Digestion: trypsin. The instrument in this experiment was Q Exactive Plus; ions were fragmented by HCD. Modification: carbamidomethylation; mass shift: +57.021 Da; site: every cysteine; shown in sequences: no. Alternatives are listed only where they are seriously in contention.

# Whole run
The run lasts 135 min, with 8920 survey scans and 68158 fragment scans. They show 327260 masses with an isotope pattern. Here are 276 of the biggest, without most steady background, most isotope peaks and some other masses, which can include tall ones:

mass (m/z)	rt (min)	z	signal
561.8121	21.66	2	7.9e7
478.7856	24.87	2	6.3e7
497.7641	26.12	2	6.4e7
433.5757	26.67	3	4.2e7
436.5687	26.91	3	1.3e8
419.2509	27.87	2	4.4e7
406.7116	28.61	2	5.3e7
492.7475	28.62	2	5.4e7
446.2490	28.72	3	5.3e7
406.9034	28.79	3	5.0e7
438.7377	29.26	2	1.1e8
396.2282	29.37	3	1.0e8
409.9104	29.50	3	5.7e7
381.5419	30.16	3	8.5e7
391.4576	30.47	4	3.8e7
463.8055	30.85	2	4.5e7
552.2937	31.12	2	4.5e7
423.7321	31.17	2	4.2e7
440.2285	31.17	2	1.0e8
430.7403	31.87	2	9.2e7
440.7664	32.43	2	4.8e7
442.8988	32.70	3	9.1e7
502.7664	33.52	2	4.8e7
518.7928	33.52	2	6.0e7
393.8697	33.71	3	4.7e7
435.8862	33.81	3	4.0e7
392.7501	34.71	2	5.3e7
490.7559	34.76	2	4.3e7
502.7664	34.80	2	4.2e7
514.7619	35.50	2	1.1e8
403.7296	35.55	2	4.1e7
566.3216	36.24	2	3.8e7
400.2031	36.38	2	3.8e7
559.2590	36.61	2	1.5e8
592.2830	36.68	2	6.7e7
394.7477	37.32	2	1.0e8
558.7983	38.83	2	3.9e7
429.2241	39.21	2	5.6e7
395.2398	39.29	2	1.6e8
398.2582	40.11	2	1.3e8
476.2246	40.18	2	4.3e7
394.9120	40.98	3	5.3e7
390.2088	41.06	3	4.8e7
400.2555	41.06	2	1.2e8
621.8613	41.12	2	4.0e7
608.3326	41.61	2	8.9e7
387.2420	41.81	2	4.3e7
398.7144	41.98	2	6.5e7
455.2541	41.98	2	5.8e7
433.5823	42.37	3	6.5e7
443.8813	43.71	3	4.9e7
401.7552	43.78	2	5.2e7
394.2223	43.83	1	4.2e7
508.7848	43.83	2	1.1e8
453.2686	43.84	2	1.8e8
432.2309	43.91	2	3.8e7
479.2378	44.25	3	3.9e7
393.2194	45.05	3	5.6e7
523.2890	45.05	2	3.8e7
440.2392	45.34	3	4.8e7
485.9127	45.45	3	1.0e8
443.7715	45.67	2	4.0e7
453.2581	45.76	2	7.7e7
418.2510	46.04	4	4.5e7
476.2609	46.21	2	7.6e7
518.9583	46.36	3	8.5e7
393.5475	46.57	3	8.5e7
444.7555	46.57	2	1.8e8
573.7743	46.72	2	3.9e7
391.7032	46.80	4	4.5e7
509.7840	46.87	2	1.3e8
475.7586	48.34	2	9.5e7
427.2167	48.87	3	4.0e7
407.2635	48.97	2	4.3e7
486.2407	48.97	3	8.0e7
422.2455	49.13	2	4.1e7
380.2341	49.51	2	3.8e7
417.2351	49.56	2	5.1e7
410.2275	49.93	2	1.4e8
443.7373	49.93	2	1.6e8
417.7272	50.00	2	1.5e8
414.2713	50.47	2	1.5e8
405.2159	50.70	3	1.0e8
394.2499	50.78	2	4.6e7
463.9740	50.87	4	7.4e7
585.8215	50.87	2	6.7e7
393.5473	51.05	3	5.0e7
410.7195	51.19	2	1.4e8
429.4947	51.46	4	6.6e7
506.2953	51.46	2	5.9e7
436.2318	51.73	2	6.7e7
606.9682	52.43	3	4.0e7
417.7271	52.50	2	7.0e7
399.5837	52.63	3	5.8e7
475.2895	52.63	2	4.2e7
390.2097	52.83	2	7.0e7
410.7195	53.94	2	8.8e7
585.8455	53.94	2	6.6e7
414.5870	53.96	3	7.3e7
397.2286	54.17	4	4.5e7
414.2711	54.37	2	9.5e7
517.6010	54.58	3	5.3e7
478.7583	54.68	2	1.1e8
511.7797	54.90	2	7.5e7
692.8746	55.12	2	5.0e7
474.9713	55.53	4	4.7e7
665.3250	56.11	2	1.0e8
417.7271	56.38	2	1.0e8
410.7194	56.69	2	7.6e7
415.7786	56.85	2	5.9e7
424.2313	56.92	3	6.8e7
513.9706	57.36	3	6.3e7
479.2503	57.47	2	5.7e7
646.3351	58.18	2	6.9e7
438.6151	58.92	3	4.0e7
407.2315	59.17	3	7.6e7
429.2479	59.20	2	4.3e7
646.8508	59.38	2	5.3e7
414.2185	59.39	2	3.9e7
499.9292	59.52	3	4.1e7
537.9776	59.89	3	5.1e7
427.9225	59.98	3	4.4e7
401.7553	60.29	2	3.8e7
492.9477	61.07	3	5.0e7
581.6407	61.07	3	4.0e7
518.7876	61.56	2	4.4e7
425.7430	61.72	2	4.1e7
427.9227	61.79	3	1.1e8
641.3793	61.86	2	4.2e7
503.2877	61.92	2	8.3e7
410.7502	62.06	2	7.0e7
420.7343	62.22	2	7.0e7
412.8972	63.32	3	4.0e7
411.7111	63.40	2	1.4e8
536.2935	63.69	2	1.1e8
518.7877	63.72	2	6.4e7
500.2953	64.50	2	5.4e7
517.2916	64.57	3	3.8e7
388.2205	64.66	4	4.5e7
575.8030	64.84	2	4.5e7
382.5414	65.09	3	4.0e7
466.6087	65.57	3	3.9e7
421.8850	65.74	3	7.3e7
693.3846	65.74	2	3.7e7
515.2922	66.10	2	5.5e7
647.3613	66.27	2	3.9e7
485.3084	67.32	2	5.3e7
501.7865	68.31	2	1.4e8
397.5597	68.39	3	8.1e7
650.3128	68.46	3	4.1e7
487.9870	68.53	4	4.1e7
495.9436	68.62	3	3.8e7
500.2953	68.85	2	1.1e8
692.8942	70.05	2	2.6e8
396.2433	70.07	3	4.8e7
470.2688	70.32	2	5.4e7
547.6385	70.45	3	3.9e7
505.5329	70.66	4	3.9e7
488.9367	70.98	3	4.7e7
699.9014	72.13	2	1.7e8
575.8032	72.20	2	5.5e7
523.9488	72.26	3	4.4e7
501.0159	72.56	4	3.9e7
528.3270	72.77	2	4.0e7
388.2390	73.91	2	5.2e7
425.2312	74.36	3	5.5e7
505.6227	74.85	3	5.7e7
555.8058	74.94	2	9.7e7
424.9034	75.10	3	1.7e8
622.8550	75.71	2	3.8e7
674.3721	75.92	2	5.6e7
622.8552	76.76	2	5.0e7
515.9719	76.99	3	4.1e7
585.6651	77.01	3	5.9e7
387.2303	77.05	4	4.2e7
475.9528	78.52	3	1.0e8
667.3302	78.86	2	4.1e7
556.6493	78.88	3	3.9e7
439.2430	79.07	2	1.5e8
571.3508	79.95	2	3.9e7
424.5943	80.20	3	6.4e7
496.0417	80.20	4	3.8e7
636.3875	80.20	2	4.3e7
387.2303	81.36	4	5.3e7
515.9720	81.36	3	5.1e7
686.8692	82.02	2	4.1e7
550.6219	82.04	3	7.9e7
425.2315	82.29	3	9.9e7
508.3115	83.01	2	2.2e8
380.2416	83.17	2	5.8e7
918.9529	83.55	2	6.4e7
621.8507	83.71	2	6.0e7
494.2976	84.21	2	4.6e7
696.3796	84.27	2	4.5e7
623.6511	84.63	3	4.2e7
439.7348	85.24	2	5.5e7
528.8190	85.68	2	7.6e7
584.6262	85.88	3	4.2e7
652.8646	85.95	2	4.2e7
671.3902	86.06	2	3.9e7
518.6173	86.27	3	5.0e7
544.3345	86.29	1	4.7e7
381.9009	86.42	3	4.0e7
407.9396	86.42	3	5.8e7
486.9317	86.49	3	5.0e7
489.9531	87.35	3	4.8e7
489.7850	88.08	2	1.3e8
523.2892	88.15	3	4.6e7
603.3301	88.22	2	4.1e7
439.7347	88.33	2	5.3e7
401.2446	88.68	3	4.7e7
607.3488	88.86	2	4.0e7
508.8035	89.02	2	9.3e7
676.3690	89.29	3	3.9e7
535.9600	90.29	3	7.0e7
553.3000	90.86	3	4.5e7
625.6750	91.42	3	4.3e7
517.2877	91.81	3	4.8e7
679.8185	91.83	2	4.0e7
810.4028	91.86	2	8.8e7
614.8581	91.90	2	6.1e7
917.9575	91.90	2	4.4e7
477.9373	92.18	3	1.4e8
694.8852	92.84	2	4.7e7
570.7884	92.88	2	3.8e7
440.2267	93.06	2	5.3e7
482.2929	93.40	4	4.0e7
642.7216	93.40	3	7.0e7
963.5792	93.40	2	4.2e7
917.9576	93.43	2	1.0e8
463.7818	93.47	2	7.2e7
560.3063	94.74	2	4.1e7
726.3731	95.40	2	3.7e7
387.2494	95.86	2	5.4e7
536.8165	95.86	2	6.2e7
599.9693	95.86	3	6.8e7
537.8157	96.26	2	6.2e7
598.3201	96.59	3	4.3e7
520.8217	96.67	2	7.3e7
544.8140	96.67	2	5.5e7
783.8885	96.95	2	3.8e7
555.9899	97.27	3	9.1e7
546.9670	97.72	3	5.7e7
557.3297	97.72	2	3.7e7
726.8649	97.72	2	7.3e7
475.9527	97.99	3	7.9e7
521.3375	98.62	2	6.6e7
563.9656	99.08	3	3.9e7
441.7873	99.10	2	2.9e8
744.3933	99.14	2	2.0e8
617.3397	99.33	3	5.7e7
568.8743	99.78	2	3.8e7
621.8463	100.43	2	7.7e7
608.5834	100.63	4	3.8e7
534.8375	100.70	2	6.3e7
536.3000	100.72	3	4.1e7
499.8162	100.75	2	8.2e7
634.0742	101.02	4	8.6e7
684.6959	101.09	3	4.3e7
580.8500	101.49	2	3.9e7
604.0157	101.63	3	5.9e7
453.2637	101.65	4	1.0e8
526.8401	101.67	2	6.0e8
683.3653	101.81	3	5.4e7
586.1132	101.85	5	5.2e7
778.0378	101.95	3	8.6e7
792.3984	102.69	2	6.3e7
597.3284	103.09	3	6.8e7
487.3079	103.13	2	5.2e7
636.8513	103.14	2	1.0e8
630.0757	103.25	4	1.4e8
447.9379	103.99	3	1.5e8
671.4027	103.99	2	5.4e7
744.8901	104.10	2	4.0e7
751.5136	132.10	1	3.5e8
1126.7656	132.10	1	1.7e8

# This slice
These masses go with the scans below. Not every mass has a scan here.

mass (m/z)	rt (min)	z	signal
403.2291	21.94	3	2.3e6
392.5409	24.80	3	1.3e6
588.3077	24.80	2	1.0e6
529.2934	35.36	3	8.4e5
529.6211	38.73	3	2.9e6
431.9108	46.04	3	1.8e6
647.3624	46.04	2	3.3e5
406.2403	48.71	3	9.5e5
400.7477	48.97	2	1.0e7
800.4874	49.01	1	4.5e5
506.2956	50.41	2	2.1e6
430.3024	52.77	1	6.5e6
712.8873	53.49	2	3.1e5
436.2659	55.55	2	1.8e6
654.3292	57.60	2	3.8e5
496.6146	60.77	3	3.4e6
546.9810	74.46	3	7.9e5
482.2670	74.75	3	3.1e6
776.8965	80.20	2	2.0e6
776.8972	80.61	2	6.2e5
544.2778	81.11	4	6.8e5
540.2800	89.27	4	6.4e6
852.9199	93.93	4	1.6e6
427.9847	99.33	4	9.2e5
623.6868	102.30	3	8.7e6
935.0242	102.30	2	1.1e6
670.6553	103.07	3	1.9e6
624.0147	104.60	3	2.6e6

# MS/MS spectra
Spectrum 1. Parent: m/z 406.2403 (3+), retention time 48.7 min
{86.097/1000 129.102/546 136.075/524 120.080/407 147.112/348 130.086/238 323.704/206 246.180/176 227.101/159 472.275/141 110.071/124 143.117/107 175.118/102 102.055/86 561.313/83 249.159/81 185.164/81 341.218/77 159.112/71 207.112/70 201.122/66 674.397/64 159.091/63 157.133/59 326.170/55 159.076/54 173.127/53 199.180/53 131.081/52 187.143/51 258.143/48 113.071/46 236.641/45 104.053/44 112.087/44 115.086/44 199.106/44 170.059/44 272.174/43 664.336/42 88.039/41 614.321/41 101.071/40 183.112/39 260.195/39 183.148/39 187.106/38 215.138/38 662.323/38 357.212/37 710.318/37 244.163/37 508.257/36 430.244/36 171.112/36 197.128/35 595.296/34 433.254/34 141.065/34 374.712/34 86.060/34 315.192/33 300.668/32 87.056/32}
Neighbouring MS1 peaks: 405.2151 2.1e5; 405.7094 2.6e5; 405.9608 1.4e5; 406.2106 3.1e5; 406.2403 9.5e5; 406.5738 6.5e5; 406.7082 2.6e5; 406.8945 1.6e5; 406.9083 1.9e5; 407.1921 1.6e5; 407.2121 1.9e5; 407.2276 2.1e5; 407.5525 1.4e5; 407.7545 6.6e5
Assignments: 147.112 y1 +K | 246.180 y2 +V | 472.275 y4 +PE | 236.641 y4++ | 433.254 b3 +YLR | 561.313 b4 +Q | 674.397 b5 +L | 129.102 y1-H2O | 130.086 y1-NH3 | 357.212 y3-H2O | 249.159 a2 | 199.106 int(PE-CO) | 227.101 int(PE) | 326.170 int(PEV) | 86.097 imm. L/I | 101.071 imm. Q | 102.055 imm. E | 112.087 imm. R-NH3 | 136.075 imm. Y
Best match: YLRQLAPEVK
Conf.: 0.99

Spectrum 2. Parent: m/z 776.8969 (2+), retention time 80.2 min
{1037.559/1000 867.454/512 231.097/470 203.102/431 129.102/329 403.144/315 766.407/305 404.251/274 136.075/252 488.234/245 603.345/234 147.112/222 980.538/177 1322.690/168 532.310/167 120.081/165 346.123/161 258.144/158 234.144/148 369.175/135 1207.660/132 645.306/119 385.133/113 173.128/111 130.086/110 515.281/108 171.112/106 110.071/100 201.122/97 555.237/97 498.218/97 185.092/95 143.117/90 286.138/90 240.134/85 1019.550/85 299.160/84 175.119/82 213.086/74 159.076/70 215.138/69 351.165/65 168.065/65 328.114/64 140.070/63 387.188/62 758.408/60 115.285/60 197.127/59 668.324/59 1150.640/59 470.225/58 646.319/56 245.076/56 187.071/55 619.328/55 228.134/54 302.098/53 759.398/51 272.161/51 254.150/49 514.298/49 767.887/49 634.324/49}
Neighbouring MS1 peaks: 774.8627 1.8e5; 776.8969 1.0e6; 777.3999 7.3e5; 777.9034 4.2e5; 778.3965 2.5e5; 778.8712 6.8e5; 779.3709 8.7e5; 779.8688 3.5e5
Assignments: 147.112 y1 +K | 234.144 y2 +S | 404.251 y4 +GL | 532.310 y5 +Q | 603.345 y6 +A | 766.407 y7 +Y | 867.454 y8 +T | 980.538 y9 +L | 1037.559 y10 +G | 1150.640 y11 +I | 1207.660 y12 +G | 1322.690 y13 +D | 231.097 b2 +TE | 346.123 b3 +D | 403.144 b4 +G | 129.102 y1-H2O | 130.086 y1-NH3 | 514.298 y5-H2O | 515.281 y5-NH3 | 1019.550 y10-H2O | 213.086 b2-H2O | 328.114 b3-H2O | 385.133 b4-H2O | 498.218 b5-H2O | 555.237 b6-H2O | 668.324 b7-H2O | 203.102 a2 | 767.887 prec-H2O++ | 143.117 int(GI-CO) | 171.112 int(GI) | 173.128 int(LS-CO) | 197.127 int(LT-H2O) | 201.122 int(LS) | 215.138 int(LT) | 228.134 int(GIG) | 240.134 int(GLS-H2O) | 245.076 int(ED) | 254.150 int(GLT-H2O) | 258.144 int(GLS) | 272.161 int(GLT) | 286.138 int(DGI) | 302.098 int(EDG) | 136.075 imm. Y
Best match: TEDGIGLTYAQGLSK
Conf.: 0.99

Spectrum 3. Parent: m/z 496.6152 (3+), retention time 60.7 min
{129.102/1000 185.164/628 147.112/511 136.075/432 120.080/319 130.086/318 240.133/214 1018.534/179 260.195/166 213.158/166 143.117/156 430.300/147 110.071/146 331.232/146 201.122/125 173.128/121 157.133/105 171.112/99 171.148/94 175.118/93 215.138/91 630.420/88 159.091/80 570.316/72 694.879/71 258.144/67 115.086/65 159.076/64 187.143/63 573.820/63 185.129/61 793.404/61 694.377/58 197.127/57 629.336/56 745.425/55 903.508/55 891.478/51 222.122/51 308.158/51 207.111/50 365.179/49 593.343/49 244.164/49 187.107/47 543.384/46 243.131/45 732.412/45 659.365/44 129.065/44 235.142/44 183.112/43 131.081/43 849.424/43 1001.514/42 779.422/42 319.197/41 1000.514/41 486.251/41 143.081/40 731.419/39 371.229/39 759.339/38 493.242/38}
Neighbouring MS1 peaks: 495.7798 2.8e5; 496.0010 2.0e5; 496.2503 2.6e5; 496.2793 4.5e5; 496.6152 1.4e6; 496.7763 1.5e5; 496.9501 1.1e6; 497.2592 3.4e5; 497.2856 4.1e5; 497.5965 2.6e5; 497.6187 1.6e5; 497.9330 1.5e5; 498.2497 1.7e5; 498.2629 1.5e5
Assignments: 147.112 y1 +K | 260.195 y2 +I | 331.232 y3 +A | 430.300 y4 +V | 543.384 y5 +L | 630.420 y6 +S | 903.508 y9 +GTD | 1018.534 y10 +N[Deamidated] | 573.820 y11++ +K | 694.879 y13++ +IE | 213.158 b2 +VI | 129.102 y1-H2O | 130.086 y1-NH3 | 1001.514 y10-NH3 | 629.336 y12-H2O++ | 185.164 a2 | 371.229 int(IEK) | 486.251 int(IEKN[Deamidated])
Best match: VIEKN[Deamidated]GTDSLVAIK
Conf.: 0.98

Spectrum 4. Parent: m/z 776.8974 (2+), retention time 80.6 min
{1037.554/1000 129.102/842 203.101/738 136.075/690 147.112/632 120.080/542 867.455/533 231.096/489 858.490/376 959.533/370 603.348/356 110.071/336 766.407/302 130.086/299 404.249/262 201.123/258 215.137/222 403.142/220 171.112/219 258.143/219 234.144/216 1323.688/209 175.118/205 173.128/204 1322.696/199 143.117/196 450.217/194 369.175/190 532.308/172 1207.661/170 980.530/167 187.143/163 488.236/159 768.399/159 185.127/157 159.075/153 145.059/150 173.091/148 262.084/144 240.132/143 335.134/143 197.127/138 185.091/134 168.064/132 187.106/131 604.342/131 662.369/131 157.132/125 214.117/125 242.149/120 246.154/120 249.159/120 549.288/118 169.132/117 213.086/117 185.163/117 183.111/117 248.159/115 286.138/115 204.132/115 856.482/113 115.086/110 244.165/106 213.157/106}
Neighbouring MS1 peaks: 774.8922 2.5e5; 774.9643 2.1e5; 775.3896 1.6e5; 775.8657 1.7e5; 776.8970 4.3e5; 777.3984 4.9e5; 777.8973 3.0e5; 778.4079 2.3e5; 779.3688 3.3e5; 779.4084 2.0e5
The same precursor as scan 2 and at about the same time. Recurring here: that scan's y5, y6, y7, y8, y9, y10, y12 and y13.
Assignments: 147.112 y1 +K | 234.144 y2 +S | 404.249 y4 +GL | 532.308 y5 +Q | 603.348 y6 +A | 766.407 y7 +Y | 867.455 y8 +T | 980.530 y9 +L | 1037.554 y10 +G | 1207.661 y12 +GI | 604.342 y12++ | 1322.696 y13 +D | 231.096 b2 +TE | 403.142 b4 +DG | 129.102 y1-H2O | 130.086 y1-NH3 | 213.086 b2-H2O | 203.101 a2 | 143.117 int(GI-CO) | 171.112 int(GI) | 173.128 int(LS-CO) | 183.111 int(LS-H2O) | 187.143 int(LT-CO) | 197.127 int(LT-H2O) | 201.123 int(LS) | 215.137 int(LT) | 240.132 int(GLS-H2O) | 258.143 int(GLS) | 286.138 int(DGI) | 136.075 imm. Y | 1323.688 y13 isotope
Best match: TEDGIGLTYAQGLSK
Conf.: 0.99

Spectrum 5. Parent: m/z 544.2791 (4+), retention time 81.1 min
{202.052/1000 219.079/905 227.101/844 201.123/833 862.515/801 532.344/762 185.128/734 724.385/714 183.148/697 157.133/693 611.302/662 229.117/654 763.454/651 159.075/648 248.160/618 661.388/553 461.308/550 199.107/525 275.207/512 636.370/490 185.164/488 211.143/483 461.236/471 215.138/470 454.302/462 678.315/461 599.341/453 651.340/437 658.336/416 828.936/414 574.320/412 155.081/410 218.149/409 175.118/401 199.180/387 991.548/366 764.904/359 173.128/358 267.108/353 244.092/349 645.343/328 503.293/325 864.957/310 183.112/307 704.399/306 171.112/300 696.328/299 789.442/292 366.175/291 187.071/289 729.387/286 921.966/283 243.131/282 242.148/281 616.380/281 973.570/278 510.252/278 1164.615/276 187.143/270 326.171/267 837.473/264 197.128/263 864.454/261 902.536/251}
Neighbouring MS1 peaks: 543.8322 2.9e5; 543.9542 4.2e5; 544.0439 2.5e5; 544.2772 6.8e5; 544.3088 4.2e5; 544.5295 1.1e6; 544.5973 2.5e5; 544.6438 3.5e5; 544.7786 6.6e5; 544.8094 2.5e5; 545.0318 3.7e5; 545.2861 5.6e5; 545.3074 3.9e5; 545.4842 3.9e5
Assignments: 275.207 y2 +KK | 461.308 y4 +SV | 532.344 y5 +A | 1164.615 y10 | 651.340 y11++ +H | 729.387 y13++ +GV | 764.904 y14++ +A | 828.936 y16++ +GA | 864.454 y17++ +A | 921.966 y18++ +D | 219.079 b2 +AM[Oxidation] | 155.081 b2-CH4SO | 864.957 y17++ isotope
Best match: AM[Oxidation]IDAGAAGVHFEDQLASVKK
Conf.: 0.99

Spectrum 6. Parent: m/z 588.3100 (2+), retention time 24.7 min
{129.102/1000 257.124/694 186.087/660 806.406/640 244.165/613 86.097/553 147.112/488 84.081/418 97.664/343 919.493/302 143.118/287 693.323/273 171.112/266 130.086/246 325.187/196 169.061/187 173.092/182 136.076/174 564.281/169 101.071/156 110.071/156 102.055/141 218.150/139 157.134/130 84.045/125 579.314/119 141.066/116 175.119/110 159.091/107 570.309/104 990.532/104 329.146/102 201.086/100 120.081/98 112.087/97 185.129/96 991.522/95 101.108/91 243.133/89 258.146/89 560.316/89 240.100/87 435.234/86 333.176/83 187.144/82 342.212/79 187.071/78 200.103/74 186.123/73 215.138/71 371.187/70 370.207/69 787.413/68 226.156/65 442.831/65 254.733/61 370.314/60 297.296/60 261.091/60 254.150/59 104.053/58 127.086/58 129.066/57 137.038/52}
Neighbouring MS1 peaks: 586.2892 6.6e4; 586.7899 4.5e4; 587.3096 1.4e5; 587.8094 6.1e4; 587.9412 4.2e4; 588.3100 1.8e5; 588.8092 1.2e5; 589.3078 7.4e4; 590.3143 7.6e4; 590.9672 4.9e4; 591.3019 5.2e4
Assignments: 147.112 y1 +K | 435.234 y3 +CK | 564.281 y4 +E | 693.323 y5 +E | 806.406 y6 +L | 919.493 y7 +I | 990.532 y8 +A | 186.087 b2 +AN | 257.124 b3 +A | 370.207 b4 +I | 129.102 y1-H2O | 130.086 y1-NH3 | 169.061 b2-NH3 | 240.100 b3-NH3 | 342.212 a4 | 84.045 imm. E-H2O | 84.081 imm. K-NH3 | 86.097 imm. L/I | 101.108 imm. K | 102.055 imm. E
Best match: ANAILEECKK
Conf.: 0.99

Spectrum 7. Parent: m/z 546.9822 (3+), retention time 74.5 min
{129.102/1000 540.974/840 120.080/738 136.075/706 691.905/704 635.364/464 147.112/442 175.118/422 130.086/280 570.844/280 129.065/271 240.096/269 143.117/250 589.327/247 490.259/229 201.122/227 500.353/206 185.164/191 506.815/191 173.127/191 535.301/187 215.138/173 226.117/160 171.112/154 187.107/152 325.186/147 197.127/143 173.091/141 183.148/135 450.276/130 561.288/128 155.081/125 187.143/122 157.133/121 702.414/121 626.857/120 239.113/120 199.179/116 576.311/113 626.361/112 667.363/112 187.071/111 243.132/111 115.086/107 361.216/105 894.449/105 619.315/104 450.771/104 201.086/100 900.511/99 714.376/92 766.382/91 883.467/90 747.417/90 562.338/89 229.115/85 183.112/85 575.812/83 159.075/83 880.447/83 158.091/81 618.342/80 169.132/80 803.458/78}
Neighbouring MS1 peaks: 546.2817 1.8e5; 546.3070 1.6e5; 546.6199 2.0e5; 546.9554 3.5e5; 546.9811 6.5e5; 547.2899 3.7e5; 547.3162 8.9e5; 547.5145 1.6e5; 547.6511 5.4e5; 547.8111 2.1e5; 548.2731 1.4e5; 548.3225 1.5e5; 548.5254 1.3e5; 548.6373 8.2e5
Assignments: 175.118 y1 +R | 500.353 y4 +VLI | 450.276 y7++ +RQD | 506.815 y8++ +I | 570.844 y9++ +Q | 635.364 y10++ +E | 691.905 y11++ +L | 158.091 y1-NH3 | 626.361 y10-H2O++ | 626.857 y10-NH3++ | 747.417 y12-NH3++ | 239.113 b2-H2O | 240.096 b2-NH3 | 561.288 b9-H2O++ | 667.363 b11-H2O++ | 540.974 prec-H2O+++
Best match: QQLEQIRQDVLIR
Conf.: 0.99
Likely co-fragmented peptide: KVPQVSTPTLVEVSR (3+, m/z 547.32): 361.216 y3 | 490.259 y4 | 589.327 y5 | 702.414 y6 | 803.458 y7 | 900.511 y8

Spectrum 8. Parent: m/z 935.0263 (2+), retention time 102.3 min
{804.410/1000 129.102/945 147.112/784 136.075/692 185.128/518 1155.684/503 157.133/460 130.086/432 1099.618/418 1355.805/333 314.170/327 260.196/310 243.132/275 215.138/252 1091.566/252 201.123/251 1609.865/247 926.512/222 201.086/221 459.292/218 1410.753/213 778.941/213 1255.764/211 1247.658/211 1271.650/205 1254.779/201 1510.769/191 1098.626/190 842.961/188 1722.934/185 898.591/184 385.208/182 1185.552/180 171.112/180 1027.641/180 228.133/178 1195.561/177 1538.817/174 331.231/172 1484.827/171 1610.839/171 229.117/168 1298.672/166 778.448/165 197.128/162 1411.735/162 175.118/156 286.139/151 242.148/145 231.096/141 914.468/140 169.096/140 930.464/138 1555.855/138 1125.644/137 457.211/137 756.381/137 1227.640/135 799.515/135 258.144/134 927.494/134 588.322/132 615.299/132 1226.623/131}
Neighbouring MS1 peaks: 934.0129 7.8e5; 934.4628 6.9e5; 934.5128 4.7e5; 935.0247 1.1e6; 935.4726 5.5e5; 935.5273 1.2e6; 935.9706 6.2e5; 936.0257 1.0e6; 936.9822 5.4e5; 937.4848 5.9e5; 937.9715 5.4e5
Assignments: 147.112 y1 +K | 260.196 y2 +L | 331.231 y3 +A | 459.292 y5 +GA | 799.515 y8 +RAL | 898.591 y9 +V | 1027.641 y10 +E | 1155.684 y11 +Q | 1355.805 y13 +TV | 1484.827 y14 +E | 1555.855 y15 +A | 778.448 y15++ | 842.961 y16++ +E | 185.128 b2 +AL | 314.170 b3 +E | 385.208 b4 +A | 615.299 b6 +ET | 1226.623 b11 | 1410.753 b13 +AL | 1538.817 b15 +GA | 1609.865 b16 +A | 1722.934 b17 +L | 129.102 y1-H2O | 130.086 y1-NH3 | 157.133 a2 | 926.512 prec-NH3++ | 171.112 int(LG) | 201.086 int(EA) | 201.123 int(TV) | 215.138 int(LE-CO) | 228.133 int(VQ) | 229.117 int(EV) | 231.096 int(ET) | 242.148 int(ALG) | 243.132 int(LE)
Best match: ALEAETVQEVRALGAALK
Conf.: 0.99

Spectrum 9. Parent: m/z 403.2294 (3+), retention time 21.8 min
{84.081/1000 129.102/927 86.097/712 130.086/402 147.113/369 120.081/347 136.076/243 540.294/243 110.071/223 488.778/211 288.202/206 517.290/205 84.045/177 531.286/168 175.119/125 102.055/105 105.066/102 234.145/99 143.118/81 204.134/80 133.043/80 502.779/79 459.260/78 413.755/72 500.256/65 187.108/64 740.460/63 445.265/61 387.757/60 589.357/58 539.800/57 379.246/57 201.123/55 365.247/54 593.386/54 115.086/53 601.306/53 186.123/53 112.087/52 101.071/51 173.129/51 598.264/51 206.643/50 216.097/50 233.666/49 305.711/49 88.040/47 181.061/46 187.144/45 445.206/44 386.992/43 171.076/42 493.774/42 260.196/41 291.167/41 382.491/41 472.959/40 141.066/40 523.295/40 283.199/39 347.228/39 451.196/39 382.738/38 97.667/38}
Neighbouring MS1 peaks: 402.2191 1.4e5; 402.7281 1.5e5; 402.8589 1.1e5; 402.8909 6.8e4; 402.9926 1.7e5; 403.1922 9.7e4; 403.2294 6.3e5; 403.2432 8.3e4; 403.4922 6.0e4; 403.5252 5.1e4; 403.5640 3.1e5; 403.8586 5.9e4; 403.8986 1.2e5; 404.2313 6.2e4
Assignments: 147.113 y1 +K | 204.134 y2 +G | 291.167 y3 +S | 451.196 y4 +C | 598.264 y5 +F | 206.643 b3++ +VRR | 305.711 b5++ +VV | 379.246 b6++ +F | 459.260 b7++ +C | 502.779 b8++ +S | 531.286 b9++ +G | 129.102 y1-H2O | 130.086 y1-NH3 | 186.123 y2-H2O | 187.108 y2-NH3 | 120.081 b2-NH3++ | 593.386 b5-NH3 | 740.460 b6-NH3 | 493.774 b8-H2O++ | 84.081 imm. K-NH3 | 112.087 imm. R-NH3 | 133.043 imm. C(cam)
Best match: VRRVVFCSGK
Conf.: 0.95

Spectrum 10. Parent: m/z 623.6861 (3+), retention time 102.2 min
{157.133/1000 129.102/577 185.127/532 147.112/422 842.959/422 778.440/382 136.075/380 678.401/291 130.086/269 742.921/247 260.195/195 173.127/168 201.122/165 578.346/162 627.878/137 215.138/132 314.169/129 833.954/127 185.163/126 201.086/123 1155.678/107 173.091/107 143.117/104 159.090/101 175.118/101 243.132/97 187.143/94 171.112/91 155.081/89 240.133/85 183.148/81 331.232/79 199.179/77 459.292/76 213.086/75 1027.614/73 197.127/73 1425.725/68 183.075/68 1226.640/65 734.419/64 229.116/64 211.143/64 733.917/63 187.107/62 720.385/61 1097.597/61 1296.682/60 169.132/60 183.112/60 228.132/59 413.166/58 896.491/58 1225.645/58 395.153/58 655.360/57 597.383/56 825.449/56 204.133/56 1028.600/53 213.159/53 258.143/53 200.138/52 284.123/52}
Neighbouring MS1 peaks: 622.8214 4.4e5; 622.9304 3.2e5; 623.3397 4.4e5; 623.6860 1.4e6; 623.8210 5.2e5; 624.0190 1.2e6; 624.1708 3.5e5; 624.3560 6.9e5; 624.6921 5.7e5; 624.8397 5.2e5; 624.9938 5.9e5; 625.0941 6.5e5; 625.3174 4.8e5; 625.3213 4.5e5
The same neutral mass as scan 8, in a different charge state and at about the same time. The peaks in common include scan 8's b11, y1, y2, y3, y5, y11, y15++ and y16++.
Assignments: 147.112 y1 +K | 260.195 y2 +L | 331.232 y3 +A | 459.292 y5 +GA | 1027.614 y10 | 1155.678 y11 +Q | 578.346 y11++ | 627.878 y12++ +V | 678.401 y13++ +T | 742.921 y14++ +E | 778.440 y15++ +A | 842.959 y16++ +E | 185.127 b2 +AL | 314.169 b3 +E | 1226.640 b11 | 129.102 y1-H2O | 130.086 y1-NH3 | 733.917 y14-H2O++ | 833.954 y16-H2O++ | 157.133 a2 | 143.117 int(LG-CO) | 171.112 int(LG) | 173.091 int(EA-CO) | 173.127 int(TV-CO) | 183.075 int(EA-H2O) | 183.112 int(TV-H2O) | 200.138 int(VQ-CO) | 201.086 int(EA) | 201.122 int(TV) | 215.138 int(LE-CO) | 228.132 int(VQ) | 229.116 int(EV) | 243.132 int(LE) | 734.419 y14-H2O++ isotope
Best match: ALEAETVQEVRALGAALK
Conf.: 0.99

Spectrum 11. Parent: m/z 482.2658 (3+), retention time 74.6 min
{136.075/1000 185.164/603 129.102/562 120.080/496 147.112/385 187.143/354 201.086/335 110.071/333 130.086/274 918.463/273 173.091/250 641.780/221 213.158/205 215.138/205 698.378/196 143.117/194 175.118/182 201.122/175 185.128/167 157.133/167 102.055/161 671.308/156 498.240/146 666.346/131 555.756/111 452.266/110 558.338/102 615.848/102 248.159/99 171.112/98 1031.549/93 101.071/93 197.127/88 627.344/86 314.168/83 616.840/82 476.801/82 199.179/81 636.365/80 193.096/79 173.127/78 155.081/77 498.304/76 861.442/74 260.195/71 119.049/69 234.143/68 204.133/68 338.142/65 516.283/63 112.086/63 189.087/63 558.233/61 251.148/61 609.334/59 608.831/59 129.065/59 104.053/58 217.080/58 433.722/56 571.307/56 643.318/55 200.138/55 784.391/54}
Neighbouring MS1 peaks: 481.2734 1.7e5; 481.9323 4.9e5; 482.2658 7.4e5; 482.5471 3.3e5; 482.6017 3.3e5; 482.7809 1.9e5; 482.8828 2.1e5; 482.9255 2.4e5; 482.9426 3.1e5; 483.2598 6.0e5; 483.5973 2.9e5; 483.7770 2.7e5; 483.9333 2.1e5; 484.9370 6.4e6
Assignments: 147.112 y1 +K | 248.159 y2 +T | 498.304 y4 +HI | 627.344 y5 +E | 698.378 y6 +A | 861.442 y7 +Y | 918.463 y8 +G | 1031.549 y9 +L | 516.283 y9++ | 213.158 b2 +VL | 129.102 y1-H2O | 130.086 y1-NH3 | 609.334 y5-H2O | 185.164 a2 | 314.168 int(LAE) | 338.142 int(AEH) | 102.055 imm. E | 110.071 imm. H | 136.075 imm. Y
Best match: VLAELGYAEHITK with an M+1 precursor
Conf.: 0.99

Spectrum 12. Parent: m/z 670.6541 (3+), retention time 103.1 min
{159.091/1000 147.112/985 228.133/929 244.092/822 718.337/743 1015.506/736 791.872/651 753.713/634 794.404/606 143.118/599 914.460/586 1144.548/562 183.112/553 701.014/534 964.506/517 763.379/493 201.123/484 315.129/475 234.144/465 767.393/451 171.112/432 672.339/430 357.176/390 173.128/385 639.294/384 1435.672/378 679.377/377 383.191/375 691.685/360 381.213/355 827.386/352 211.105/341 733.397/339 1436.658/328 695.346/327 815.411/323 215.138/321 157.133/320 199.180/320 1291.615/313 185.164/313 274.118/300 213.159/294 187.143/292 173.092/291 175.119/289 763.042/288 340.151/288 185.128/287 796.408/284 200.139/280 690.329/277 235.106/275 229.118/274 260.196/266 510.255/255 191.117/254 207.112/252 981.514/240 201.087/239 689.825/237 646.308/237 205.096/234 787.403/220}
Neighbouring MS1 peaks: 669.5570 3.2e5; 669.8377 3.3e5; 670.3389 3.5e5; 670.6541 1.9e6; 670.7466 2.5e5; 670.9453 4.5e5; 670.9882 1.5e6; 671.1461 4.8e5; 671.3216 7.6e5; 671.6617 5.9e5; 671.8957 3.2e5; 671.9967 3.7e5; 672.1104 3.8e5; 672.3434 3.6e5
Assignments: 147.112 y1 +K | 234.144 y2 +S | 381.213 y3 +F | 510.255 y4 +E | 639.294 y5 +E | 767.393 y6 +K | 914.460 y7 +F | 1015.506 y8 +T | 1144.548 y9 +E | 1291.615 y10 +F | 646.308 y10++ | 689.825 y11++ +S | 1435.672 y12 +G | 718.337 y12++ | 791.872 y13++ +F | 827.386 y14++ +A | 228.133 b2 +IN | 357.176 b3 +E | 211.105 b2-NH3 | 340.151 b3-NH3 | 200.139 a2 | 315.129 int(NEA) | 690.329 y11++ isotope
Best match: INEAFGSFETFKEEFSK
Conf.: 0.99

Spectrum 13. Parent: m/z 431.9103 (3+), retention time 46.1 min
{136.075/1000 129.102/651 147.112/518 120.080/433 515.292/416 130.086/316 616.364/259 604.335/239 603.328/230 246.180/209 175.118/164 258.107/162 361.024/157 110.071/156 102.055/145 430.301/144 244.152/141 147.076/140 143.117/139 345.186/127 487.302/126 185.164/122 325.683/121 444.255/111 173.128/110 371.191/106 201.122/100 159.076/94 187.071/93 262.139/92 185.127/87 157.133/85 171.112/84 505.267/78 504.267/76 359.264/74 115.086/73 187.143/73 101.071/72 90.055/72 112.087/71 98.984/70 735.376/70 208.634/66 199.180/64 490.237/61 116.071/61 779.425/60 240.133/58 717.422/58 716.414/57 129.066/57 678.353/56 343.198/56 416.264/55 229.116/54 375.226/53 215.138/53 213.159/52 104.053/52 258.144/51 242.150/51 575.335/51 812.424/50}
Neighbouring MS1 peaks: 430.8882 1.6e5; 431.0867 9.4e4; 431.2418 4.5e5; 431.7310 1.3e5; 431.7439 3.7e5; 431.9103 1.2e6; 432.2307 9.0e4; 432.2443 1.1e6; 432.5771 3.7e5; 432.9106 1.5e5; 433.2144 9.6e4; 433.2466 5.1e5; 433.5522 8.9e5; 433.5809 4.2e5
Assignments: 147.112 y1 +K | 246.180 y2 +V | 359.264 y3 +L | 430.301 y4 +A | 616.364 y6 +GE | 779.425 y7 +Y | 345.186 b3 +STR | 444.255 b4 +V | 515.292 b5 +A | 678.353 b6 +Y | 735.376 b7 +G | 129.102 y1-H2O | 130.086 y1-NH3 | 258.107 int(GEA) | 371.191 int(GEAL) | 102.055 imm. E | 112.087 imm. R-NH3 | 136.075 imm. Y
Best match: STRVAYGEALVK
Conf.: 0.99

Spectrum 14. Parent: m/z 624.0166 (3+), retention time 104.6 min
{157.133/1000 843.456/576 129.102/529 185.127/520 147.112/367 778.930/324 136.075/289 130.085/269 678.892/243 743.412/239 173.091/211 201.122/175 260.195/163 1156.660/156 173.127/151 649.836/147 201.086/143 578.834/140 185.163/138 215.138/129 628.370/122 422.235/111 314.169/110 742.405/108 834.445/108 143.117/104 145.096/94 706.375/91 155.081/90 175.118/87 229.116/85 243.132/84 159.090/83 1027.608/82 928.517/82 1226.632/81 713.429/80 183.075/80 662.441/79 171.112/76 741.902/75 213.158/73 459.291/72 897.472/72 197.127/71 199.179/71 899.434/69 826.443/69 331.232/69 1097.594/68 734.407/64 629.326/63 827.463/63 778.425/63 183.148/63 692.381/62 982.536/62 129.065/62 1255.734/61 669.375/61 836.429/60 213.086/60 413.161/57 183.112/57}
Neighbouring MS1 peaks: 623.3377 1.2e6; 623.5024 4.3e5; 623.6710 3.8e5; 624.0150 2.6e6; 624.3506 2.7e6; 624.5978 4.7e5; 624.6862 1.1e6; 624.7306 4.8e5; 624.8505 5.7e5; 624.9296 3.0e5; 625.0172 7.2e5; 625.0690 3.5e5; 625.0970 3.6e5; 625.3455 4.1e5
Relative to scan 8, this peptide measures about 0.99 Da heavier. The peaks in common include that scan's b2, b3, y1, y2, y3 and y5. Shifted by that mass, divided by the ion's charge: that scan's y11 to 1156.660, y15++ to 778.930, y16++ to 843.456.
Assignments: 147.112 y1 +K | 260.195 y2 +L | 331.232 y3 +A | 459.291 y5 +GA | 1156.660 y11 | 578.834 y11++ | 1255.734 y12 +V | 628.370 y12++ | 678.892 y13++ +T | 743.412 y14++ +E | 778.930 y15++ +A | 843.456 y16++ +E | 185.127 b2 +AL | 314.169 b3 +E | 649.836 b12++ | 706.375 b13++ +L | 129.102 y1-H2O | 130.085 y1-NH3 | 734.407 y14-H2O++ | 834.445 y16-H2O++ | 157.133 a2 | 129.065 int(GA) | 143.117 int(LG-CO) | 171.112 int(LG) | 173.091 int(EA-CO) | 173.127 int(TV-CO) | 183.075 int(EA-H2O) | 183.112 int(TV-H2O) | 201.086 int(EA) | 201.122 int(TV) | 215.138 int(LE-CO) | 229.116 int(VQ[Deamidated]) | 243.132 int(LE)
Best match: ALEAETVQ[Deamidated]EVRALGAALK
Conf.: 0.98

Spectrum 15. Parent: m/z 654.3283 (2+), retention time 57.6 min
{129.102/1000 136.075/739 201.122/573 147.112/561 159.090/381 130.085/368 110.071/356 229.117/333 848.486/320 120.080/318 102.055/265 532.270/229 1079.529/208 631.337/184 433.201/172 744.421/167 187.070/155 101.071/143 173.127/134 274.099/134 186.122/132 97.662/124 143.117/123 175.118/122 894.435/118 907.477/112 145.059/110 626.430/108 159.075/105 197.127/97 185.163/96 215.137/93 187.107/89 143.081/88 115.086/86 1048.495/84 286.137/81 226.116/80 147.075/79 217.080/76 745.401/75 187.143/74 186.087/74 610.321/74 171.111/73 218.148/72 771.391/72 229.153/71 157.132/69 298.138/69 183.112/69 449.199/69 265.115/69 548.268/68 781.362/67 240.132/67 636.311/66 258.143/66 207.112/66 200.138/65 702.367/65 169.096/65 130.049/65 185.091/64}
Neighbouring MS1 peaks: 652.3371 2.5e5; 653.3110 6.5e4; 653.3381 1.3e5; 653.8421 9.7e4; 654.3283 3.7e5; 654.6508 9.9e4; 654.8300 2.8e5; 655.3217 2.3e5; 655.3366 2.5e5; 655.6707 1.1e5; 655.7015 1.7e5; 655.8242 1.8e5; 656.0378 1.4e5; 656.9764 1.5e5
Assignments: 147.112 y1 +K | 433.201 y4 +NGD | 532.270 y5 +V | 631.337 y6 +V | 744.421 y7 +L | 907.477 y8 +Y | 1079.529 y10 +GD | 229.117 b2 +VE | 286.137 b3 +G | 129.102 y1-H2O | 130.085 y1-NH3 | 201.122 a2 | 258.143 a3 | 449.199 int(GDYL) | 102.055 imm. E | 136.075 imm. Y
Best match: VEGDYLVVNGDK
Conf.: 0.99

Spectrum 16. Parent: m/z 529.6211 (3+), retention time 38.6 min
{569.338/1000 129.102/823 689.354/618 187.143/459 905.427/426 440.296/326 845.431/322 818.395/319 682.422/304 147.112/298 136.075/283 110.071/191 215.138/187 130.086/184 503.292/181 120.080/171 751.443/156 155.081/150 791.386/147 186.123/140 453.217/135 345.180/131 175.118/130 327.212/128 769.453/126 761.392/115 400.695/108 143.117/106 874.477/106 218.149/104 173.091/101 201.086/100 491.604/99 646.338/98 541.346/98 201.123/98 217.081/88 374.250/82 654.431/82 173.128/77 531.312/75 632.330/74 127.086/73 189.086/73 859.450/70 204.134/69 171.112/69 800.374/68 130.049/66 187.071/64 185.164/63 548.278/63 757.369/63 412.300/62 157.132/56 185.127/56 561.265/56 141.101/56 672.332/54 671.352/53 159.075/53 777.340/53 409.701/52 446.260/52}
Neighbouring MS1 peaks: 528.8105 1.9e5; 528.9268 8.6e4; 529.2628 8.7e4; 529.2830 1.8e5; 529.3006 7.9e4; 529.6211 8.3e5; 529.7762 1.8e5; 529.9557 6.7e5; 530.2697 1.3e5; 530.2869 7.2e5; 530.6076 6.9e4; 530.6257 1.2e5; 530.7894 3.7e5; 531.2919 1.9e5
Assignments: 147.112 y1 +K | 218.149 y2 +A | 374.250 y3 +R | 503.292 y4 +E | 632.330 y5 +E | 689.354 y6 +G | 345.180 y6++ | 818.395 y7 +Q[Deamidated] | 409.701 y7++ | 905.427 y8 +S | 453.217 y8++ | 327.212 b3 +RAV | 440.296 b4 +I | 569.338 b5 +E | 682.422 b6 +L | 769.453 b7 +S | 129.102 y1-H2O | 130.086 y1-NH3 | 201.123 y2-NH3 | 672.332 y6-NH3 | 400.695 y7-H2O++ | 751.443 b7-H2O | 412.300 a4 | 541.346 a5 | 654.431 a6 | 143.117 int(AV-CO) | 159.075 int(Q[Deamidated]G-CO) | 171.112 int(AV) | 187.071 int(Q[Deamidated]G) | 189.086 int(SQ[Deamidated]-CO) | 217.081 int(SQ[Deamidated])
Best match: RAVIELSQ[Deamidated]GEERAK
Conf.: 0.99

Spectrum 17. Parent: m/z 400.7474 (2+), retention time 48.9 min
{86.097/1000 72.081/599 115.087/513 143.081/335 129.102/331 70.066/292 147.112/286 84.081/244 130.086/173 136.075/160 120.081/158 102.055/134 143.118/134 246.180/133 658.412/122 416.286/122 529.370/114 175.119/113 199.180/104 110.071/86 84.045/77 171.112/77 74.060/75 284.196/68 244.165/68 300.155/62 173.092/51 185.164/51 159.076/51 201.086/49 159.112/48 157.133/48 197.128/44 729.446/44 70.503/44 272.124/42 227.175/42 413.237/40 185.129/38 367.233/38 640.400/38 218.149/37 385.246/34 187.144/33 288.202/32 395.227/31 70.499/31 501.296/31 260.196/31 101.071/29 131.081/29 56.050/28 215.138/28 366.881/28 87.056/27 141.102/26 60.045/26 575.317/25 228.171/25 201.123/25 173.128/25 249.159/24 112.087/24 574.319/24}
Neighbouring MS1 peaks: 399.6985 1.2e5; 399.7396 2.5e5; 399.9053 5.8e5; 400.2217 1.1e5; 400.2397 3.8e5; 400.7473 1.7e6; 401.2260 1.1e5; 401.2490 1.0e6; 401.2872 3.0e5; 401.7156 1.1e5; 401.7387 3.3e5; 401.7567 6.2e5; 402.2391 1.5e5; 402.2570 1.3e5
Assignments: 147.112 y1 +K | 246.180 y2 +V | 416.286 y4 +GL | 529.370 y5 +L | 658.412 y6 +E | 729.446 y7 +A | 143.081 b2 +AA | 272.124 b3 +E | 129.102 y1-H2O | 130.086 y1-NH3 | 228.171 y2-H2O | 640.400 y6-H2O | 115.087 a2 | 143.118 int(LG-CO) | 171.112 int(LG) | 173.092 int(AE-CO) | 201.086 int(AE) | 284.196 int(LGL) | 300.155 int(ELG) | 413.237 int(ELGL) | 72.081 imm. V | 84.045 imm. E-H2O | 84.081 imm. K-NH3 | 86.097 imm. L/I | 102.055 imm. E
Best match: AAELGLVK
Conf.: 0.98

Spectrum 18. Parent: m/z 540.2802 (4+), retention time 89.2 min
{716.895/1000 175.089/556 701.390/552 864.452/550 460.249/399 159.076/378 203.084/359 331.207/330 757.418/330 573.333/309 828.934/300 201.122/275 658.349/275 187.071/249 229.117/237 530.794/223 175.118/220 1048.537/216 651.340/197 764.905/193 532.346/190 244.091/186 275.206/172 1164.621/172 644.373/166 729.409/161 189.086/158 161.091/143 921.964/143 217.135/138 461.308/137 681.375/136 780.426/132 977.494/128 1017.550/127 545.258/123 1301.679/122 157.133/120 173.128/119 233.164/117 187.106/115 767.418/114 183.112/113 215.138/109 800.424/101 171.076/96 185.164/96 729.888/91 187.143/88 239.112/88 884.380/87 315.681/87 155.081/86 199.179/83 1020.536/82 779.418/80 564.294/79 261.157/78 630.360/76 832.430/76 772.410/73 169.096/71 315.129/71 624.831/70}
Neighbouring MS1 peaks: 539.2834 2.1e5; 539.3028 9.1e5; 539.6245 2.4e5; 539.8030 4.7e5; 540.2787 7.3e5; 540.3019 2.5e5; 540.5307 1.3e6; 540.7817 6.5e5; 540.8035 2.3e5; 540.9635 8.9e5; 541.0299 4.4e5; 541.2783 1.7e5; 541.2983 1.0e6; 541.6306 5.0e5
Against scan 5, the neutral mass is about 16.00 Da lighter. The peaks in common include that scan's y4, y5, y10, y11++, y14++, y16++, y17++ and y18++. Moved by the same mass: scan 5's b2 to 203.084.
Assignments: 275.206 y2 +KK | 461.308 y4 +SV | 532.346 y5 +A | 1017.550 y9 | 1164.621 y10 +F | 1301.679 y11 +H | 651.340 y11++ | 764.905 y14++ +AGV | 800.424 y15++ +A | 828.934 y16++ +G | 864.452 y17++ +A | 921.964 y18++ +D | 203.084 b2 +AM | 175.089 a2 | 244.091 int(DAG) | 315.129 int(DAGA)
Best match: AMIDAGAAGVHFEDQLASVKK
Conf.: 0.99

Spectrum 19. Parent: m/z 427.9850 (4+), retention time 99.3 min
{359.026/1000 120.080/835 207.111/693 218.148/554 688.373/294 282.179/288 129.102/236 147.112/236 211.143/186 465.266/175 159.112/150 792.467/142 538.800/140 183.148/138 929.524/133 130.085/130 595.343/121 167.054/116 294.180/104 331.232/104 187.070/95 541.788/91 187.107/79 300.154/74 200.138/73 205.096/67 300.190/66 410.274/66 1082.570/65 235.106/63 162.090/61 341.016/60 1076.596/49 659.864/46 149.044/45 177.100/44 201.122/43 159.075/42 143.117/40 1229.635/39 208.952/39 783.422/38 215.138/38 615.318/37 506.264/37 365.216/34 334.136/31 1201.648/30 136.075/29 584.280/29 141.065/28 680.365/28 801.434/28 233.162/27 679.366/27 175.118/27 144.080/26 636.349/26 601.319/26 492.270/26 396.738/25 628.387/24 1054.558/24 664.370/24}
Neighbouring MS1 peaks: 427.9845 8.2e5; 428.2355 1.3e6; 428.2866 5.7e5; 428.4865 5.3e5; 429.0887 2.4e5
Assignments: 147.112 y1 +K | 294.180 y2 +F | 365.216 y3 +A | 792.467 y7 | 396.738 y7++ | 929.524 y8 +H | 465.266 y8++ | 1076.596 y9 +F | 538.800 y9++ | 595.343 y10++ +L | 659.864 y11++ +E | 688.373 y12++ +G | 187.107 b2 +VS | 129.102 y1-H2O | 130.085 y1-NH3 | 679.366 y12-H2O++ | 159.112 a2 | 300.154 int(GEL) | 334.136 int(FGE) | 120.080 imm. F
Best match: VSFGELFHGRTLAFK
Conf.: 0.99

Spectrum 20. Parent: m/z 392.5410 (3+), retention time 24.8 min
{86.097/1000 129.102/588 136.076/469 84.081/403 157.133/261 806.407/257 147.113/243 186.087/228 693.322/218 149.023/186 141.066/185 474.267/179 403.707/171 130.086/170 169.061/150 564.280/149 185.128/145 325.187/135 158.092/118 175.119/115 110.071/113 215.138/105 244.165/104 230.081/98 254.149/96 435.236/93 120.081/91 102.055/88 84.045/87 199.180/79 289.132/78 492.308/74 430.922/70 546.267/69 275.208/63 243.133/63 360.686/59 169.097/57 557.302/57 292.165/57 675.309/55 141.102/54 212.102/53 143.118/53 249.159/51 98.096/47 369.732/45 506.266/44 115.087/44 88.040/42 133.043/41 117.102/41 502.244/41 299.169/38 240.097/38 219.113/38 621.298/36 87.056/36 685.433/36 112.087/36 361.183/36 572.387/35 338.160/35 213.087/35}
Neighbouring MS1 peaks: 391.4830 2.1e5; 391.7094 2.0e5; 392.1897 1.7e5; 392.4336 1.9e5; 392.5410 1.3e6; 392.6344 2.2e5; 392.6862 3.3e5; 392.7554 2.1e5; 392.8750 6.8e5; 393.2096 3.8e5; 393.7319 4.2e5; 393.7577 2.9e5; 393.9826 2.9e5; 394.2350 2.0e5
The same neutral mass as scan 6, in a different charge state and at about the same time. Shared peaks include scan 6's b2, y1, y3, y4, y5 and y6.
Assignments: 147.113 y1 +K | 275.208 y2 +K | 435.236 y3 +C | 564.280 y4 +E | 693.322 y5 +E | 806.407 y6 +L | 403.707 y6++ | 186.087 b2 +AN | 129.102 y1-H2O | 130.086 y1-NH3 | 546.267 y4-H2O | 675.309 y5-H2O | 338.160 y5-H2O++ | 169.061 b2-NH3 | 240.097 b3-NH3 | 158.092 a2 | 299.169 int(NAI) | 84.045 imm. E-H2O | 84.081 imm. K-NH3 | 86.097 imm. L/I | 87.056 imm. N | 102.055 imm. E | 133.043 imm. C(cam)
Best match: ANAILEECKK
Conf.: 0.99

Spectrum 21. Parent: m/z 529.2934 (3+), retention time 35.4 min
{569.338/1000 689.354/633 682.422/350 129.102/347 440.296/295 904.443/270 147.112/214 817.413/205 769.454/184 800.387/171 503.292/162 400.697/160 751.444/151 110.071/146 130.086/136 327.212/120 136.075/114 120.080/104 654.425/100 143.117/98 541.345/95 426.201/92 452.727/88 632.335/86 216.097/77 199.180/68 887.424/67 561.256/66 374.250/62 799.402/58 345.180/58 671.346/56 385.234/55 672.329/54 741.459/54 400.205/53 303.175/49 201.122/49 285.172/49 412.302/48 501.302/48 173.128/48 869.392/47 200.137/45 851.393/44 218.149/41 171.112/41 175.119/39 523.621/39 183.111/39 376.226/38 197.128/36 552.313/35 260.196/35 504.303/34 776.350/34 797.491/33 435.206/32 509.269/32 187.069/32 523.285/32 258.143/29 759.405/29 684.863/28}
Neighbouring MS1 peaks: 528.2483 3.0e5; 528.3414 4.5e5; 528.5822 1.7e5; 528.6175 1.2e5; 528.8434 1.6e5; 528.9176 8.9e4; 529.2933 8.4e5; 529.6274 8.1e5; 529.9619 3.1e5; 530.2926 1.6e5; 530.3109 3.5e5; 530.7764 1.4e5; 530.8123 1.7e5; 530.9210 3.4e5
Relative to scan 16, this peptide measures about 0.98 Da lighter. Shared peaks include scan 16's b7, y1, y2, y3, y4, y5, y6 and y6++. Moved by the same mass, divided by the ion's charge: that scan's y7 to 817.413, y8 to 904.443, y8++ to 452.727.
Assignments: 147.112 y1 +K | 218.149 y2 +A | 374.250 y3 +R | 503.292 y4 +E | 632.335 y5 +E | 689.354 y6 +G | 345.180 y6++ | 817.413 y7 +Q | 904.443 y8 +S | 452.727 y8++ | 509.269 y9++ +L | 327.212 b3 +RAV | 440.296 b4 +I | 569.338 b5 +E | 285.172 b5++ | 682.422 b6 +L | 769.454 b7 +S | 385.234 b7++ | 684.863 b12++ | 129.102 y1-H2O | 130.086 y1-NH3 | 200.137 y2-H2O | 201.122 y2-NH3 | 671.346 y6-H2O | 672.329 y6-NH3 | 799.402 y7-H2O | 800.387 y7-NH3 | 400.205 y7-H2O++ | 400.697 y7-NH3++ | 887.424 y8-NH3 | 552.313 b5-NH3 | 751.444 b7-H2O | 376.226 b7-H2O++ | 412.302 a4 | 541.345 a5 | 654.425 a6 | 741.459 a7 | 523.285 prec-H2O+++ | 143.117 int(AV-CO) | 171.112 int(AV) | 187.069 int(GE) | 216.097 int(SQ) | 523.621 prec-H2O+++ isotope
Best match: RAVIELSQGEERAK
Conf.: 0.99

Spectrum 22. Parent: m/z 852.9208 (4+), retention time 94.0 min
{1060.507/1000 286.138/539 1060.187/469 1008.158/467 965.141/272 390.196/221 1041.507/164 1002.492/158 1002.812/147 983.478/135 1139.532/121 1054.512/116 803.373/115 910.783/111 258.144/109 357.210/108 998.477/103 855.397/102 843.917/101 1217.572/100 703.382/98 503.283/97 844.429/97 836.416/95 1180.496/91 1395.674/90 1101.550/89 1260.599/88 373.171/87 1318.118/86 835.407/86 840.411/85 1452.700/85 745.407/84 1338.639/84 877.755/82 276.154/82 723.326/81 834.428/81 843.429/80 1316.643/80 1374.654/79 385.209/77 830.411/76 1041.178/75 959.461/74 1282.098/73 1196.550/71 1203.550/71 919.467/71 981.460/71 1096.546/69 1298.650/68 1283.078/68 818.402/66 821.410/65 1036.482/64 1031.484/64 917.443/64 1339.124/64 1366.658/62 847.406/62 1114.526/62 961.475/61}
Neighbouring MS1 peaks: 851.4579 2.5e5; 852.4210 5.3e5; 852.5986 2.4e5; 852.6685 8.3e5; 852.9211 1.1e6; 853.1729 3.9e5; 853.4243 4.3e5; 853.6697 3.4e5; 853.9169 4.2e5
Assignments: 276.154 y2 +EK | 390.196 y3 +N | 503.283 y4 +I | 745.407 y6 +EI | 961.475 y8 +TD | 877.755 y21+++ | 910.783 y22+++ +V | 965.141 y23+++ +Y | 1008.158 y24+++ +E | 1041.178 y25+++ +V | 1060.187 y26+++ +G | 286.138 b3 +DLG | 385.209 b4 +V | 1452.700 b24++ | 373.171 y3-NH3 | 258.144 a3 | 357.210 a4 | 1041.507 y25+++ isotope
Best match: DLGVEYVILGHSERREYYHETDEIINEK with an M+2 precursor
Conf.: 0.90

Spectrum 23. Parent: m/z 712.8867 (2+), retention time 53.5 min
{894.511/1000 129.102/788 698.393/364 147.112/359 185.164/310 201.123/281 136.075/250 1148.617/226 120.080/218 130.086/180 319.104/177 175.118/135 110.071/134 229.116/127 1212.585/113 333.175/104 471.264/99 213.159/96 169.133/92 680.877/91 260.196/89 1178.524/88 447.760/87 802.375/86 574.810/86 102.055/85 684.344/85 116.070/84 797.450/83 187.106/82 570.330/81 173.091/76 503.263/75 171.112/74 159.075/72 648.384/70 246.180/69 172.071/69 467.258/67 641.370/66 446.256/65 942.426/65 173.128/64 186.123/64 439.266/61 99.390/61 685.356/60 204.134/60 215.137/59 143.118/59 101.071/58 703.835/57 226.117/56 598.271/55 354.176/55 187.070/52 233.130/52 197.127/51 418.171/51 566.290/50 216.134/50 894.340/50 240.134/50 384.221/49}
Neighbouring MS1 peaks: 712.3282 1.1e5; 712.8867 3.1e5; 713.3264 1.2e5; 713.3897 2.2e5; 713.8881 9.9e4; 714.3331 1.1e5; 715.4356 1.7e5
Assignments: 175.118 y1 +R | 471.264 y5 | 570.330 y6 +V | 641.370 y7 +A | 698.393 y8 +G | 797.450 y9 +V | 894.511 y10 +P | 447.760 y10++ | 213.159 b2 +VI | 384.221 b5 +GGG | 1148.617 y14-CH4SO | 467.258 b6-CH4SO | 185.164 a2 | 172.071 int(GGG) | 226.117 int(AGP) | 319.104 int(GGGM[Oxidation])
Best match: VIGGGM[Oxidation]PVGAVAGPAR
Conf.: 0.99

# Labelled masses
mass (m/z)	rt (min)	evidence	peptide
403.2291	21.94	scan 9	VRRVVFCSGK
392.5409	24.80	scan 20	ANAILEECKK
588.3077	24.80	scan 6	ANAILEECKK
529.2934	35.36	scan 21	RAVIELSQGEERAK
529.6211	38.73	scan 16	RAVIELSQ[Deamidated]GEERAK
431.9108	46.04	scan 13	STRVAYGEALVK
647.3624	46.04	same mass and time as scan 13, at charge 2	STRVAYGEALVK
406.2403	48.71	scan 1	YLRQLAPEVK
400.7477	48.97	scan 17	AAELGLVK
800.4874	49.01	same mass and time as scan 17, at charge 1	AAELGLVK
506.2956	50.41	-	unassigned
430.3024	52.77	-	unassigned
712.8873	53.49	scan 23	VIGGGM[Oxidation]PVGAVAGPAR
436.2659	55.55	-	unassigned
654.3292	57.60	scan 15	VEGDYLVVNGDK
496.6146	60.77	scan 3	VIEKN[Deamidated]GTDSLVAIK
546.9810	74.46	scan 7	QQLEQIRQDVLIR
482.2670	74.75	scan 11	VLAELGYAEHITK with an M+1 precursor
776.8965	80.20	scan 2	TEDGIGLTYAQGLSK
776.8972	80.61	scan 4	TEDGIGLTYAQGLSK
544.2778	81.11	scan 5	AM[Oxidation]IDAGAAGVHFEDQLASVKK
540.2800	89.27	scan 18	AMIDAGAAGVHFEDQLASVKK
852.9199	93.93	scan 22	DLGVEYVILGHSERREYYHETDEIINEK with an M+2 precursor
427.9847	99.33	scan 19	VSFGELFHGRTLAFK
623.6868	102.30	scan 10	ALEAETVQEVRALGAALK
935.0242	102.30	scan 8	ALEAETVQEVRALGAALK
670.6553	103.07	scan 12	INEAFGSFETFKEEFSK
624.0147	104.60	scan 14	ALEAETVQ[Deamidated]EVRALGAALK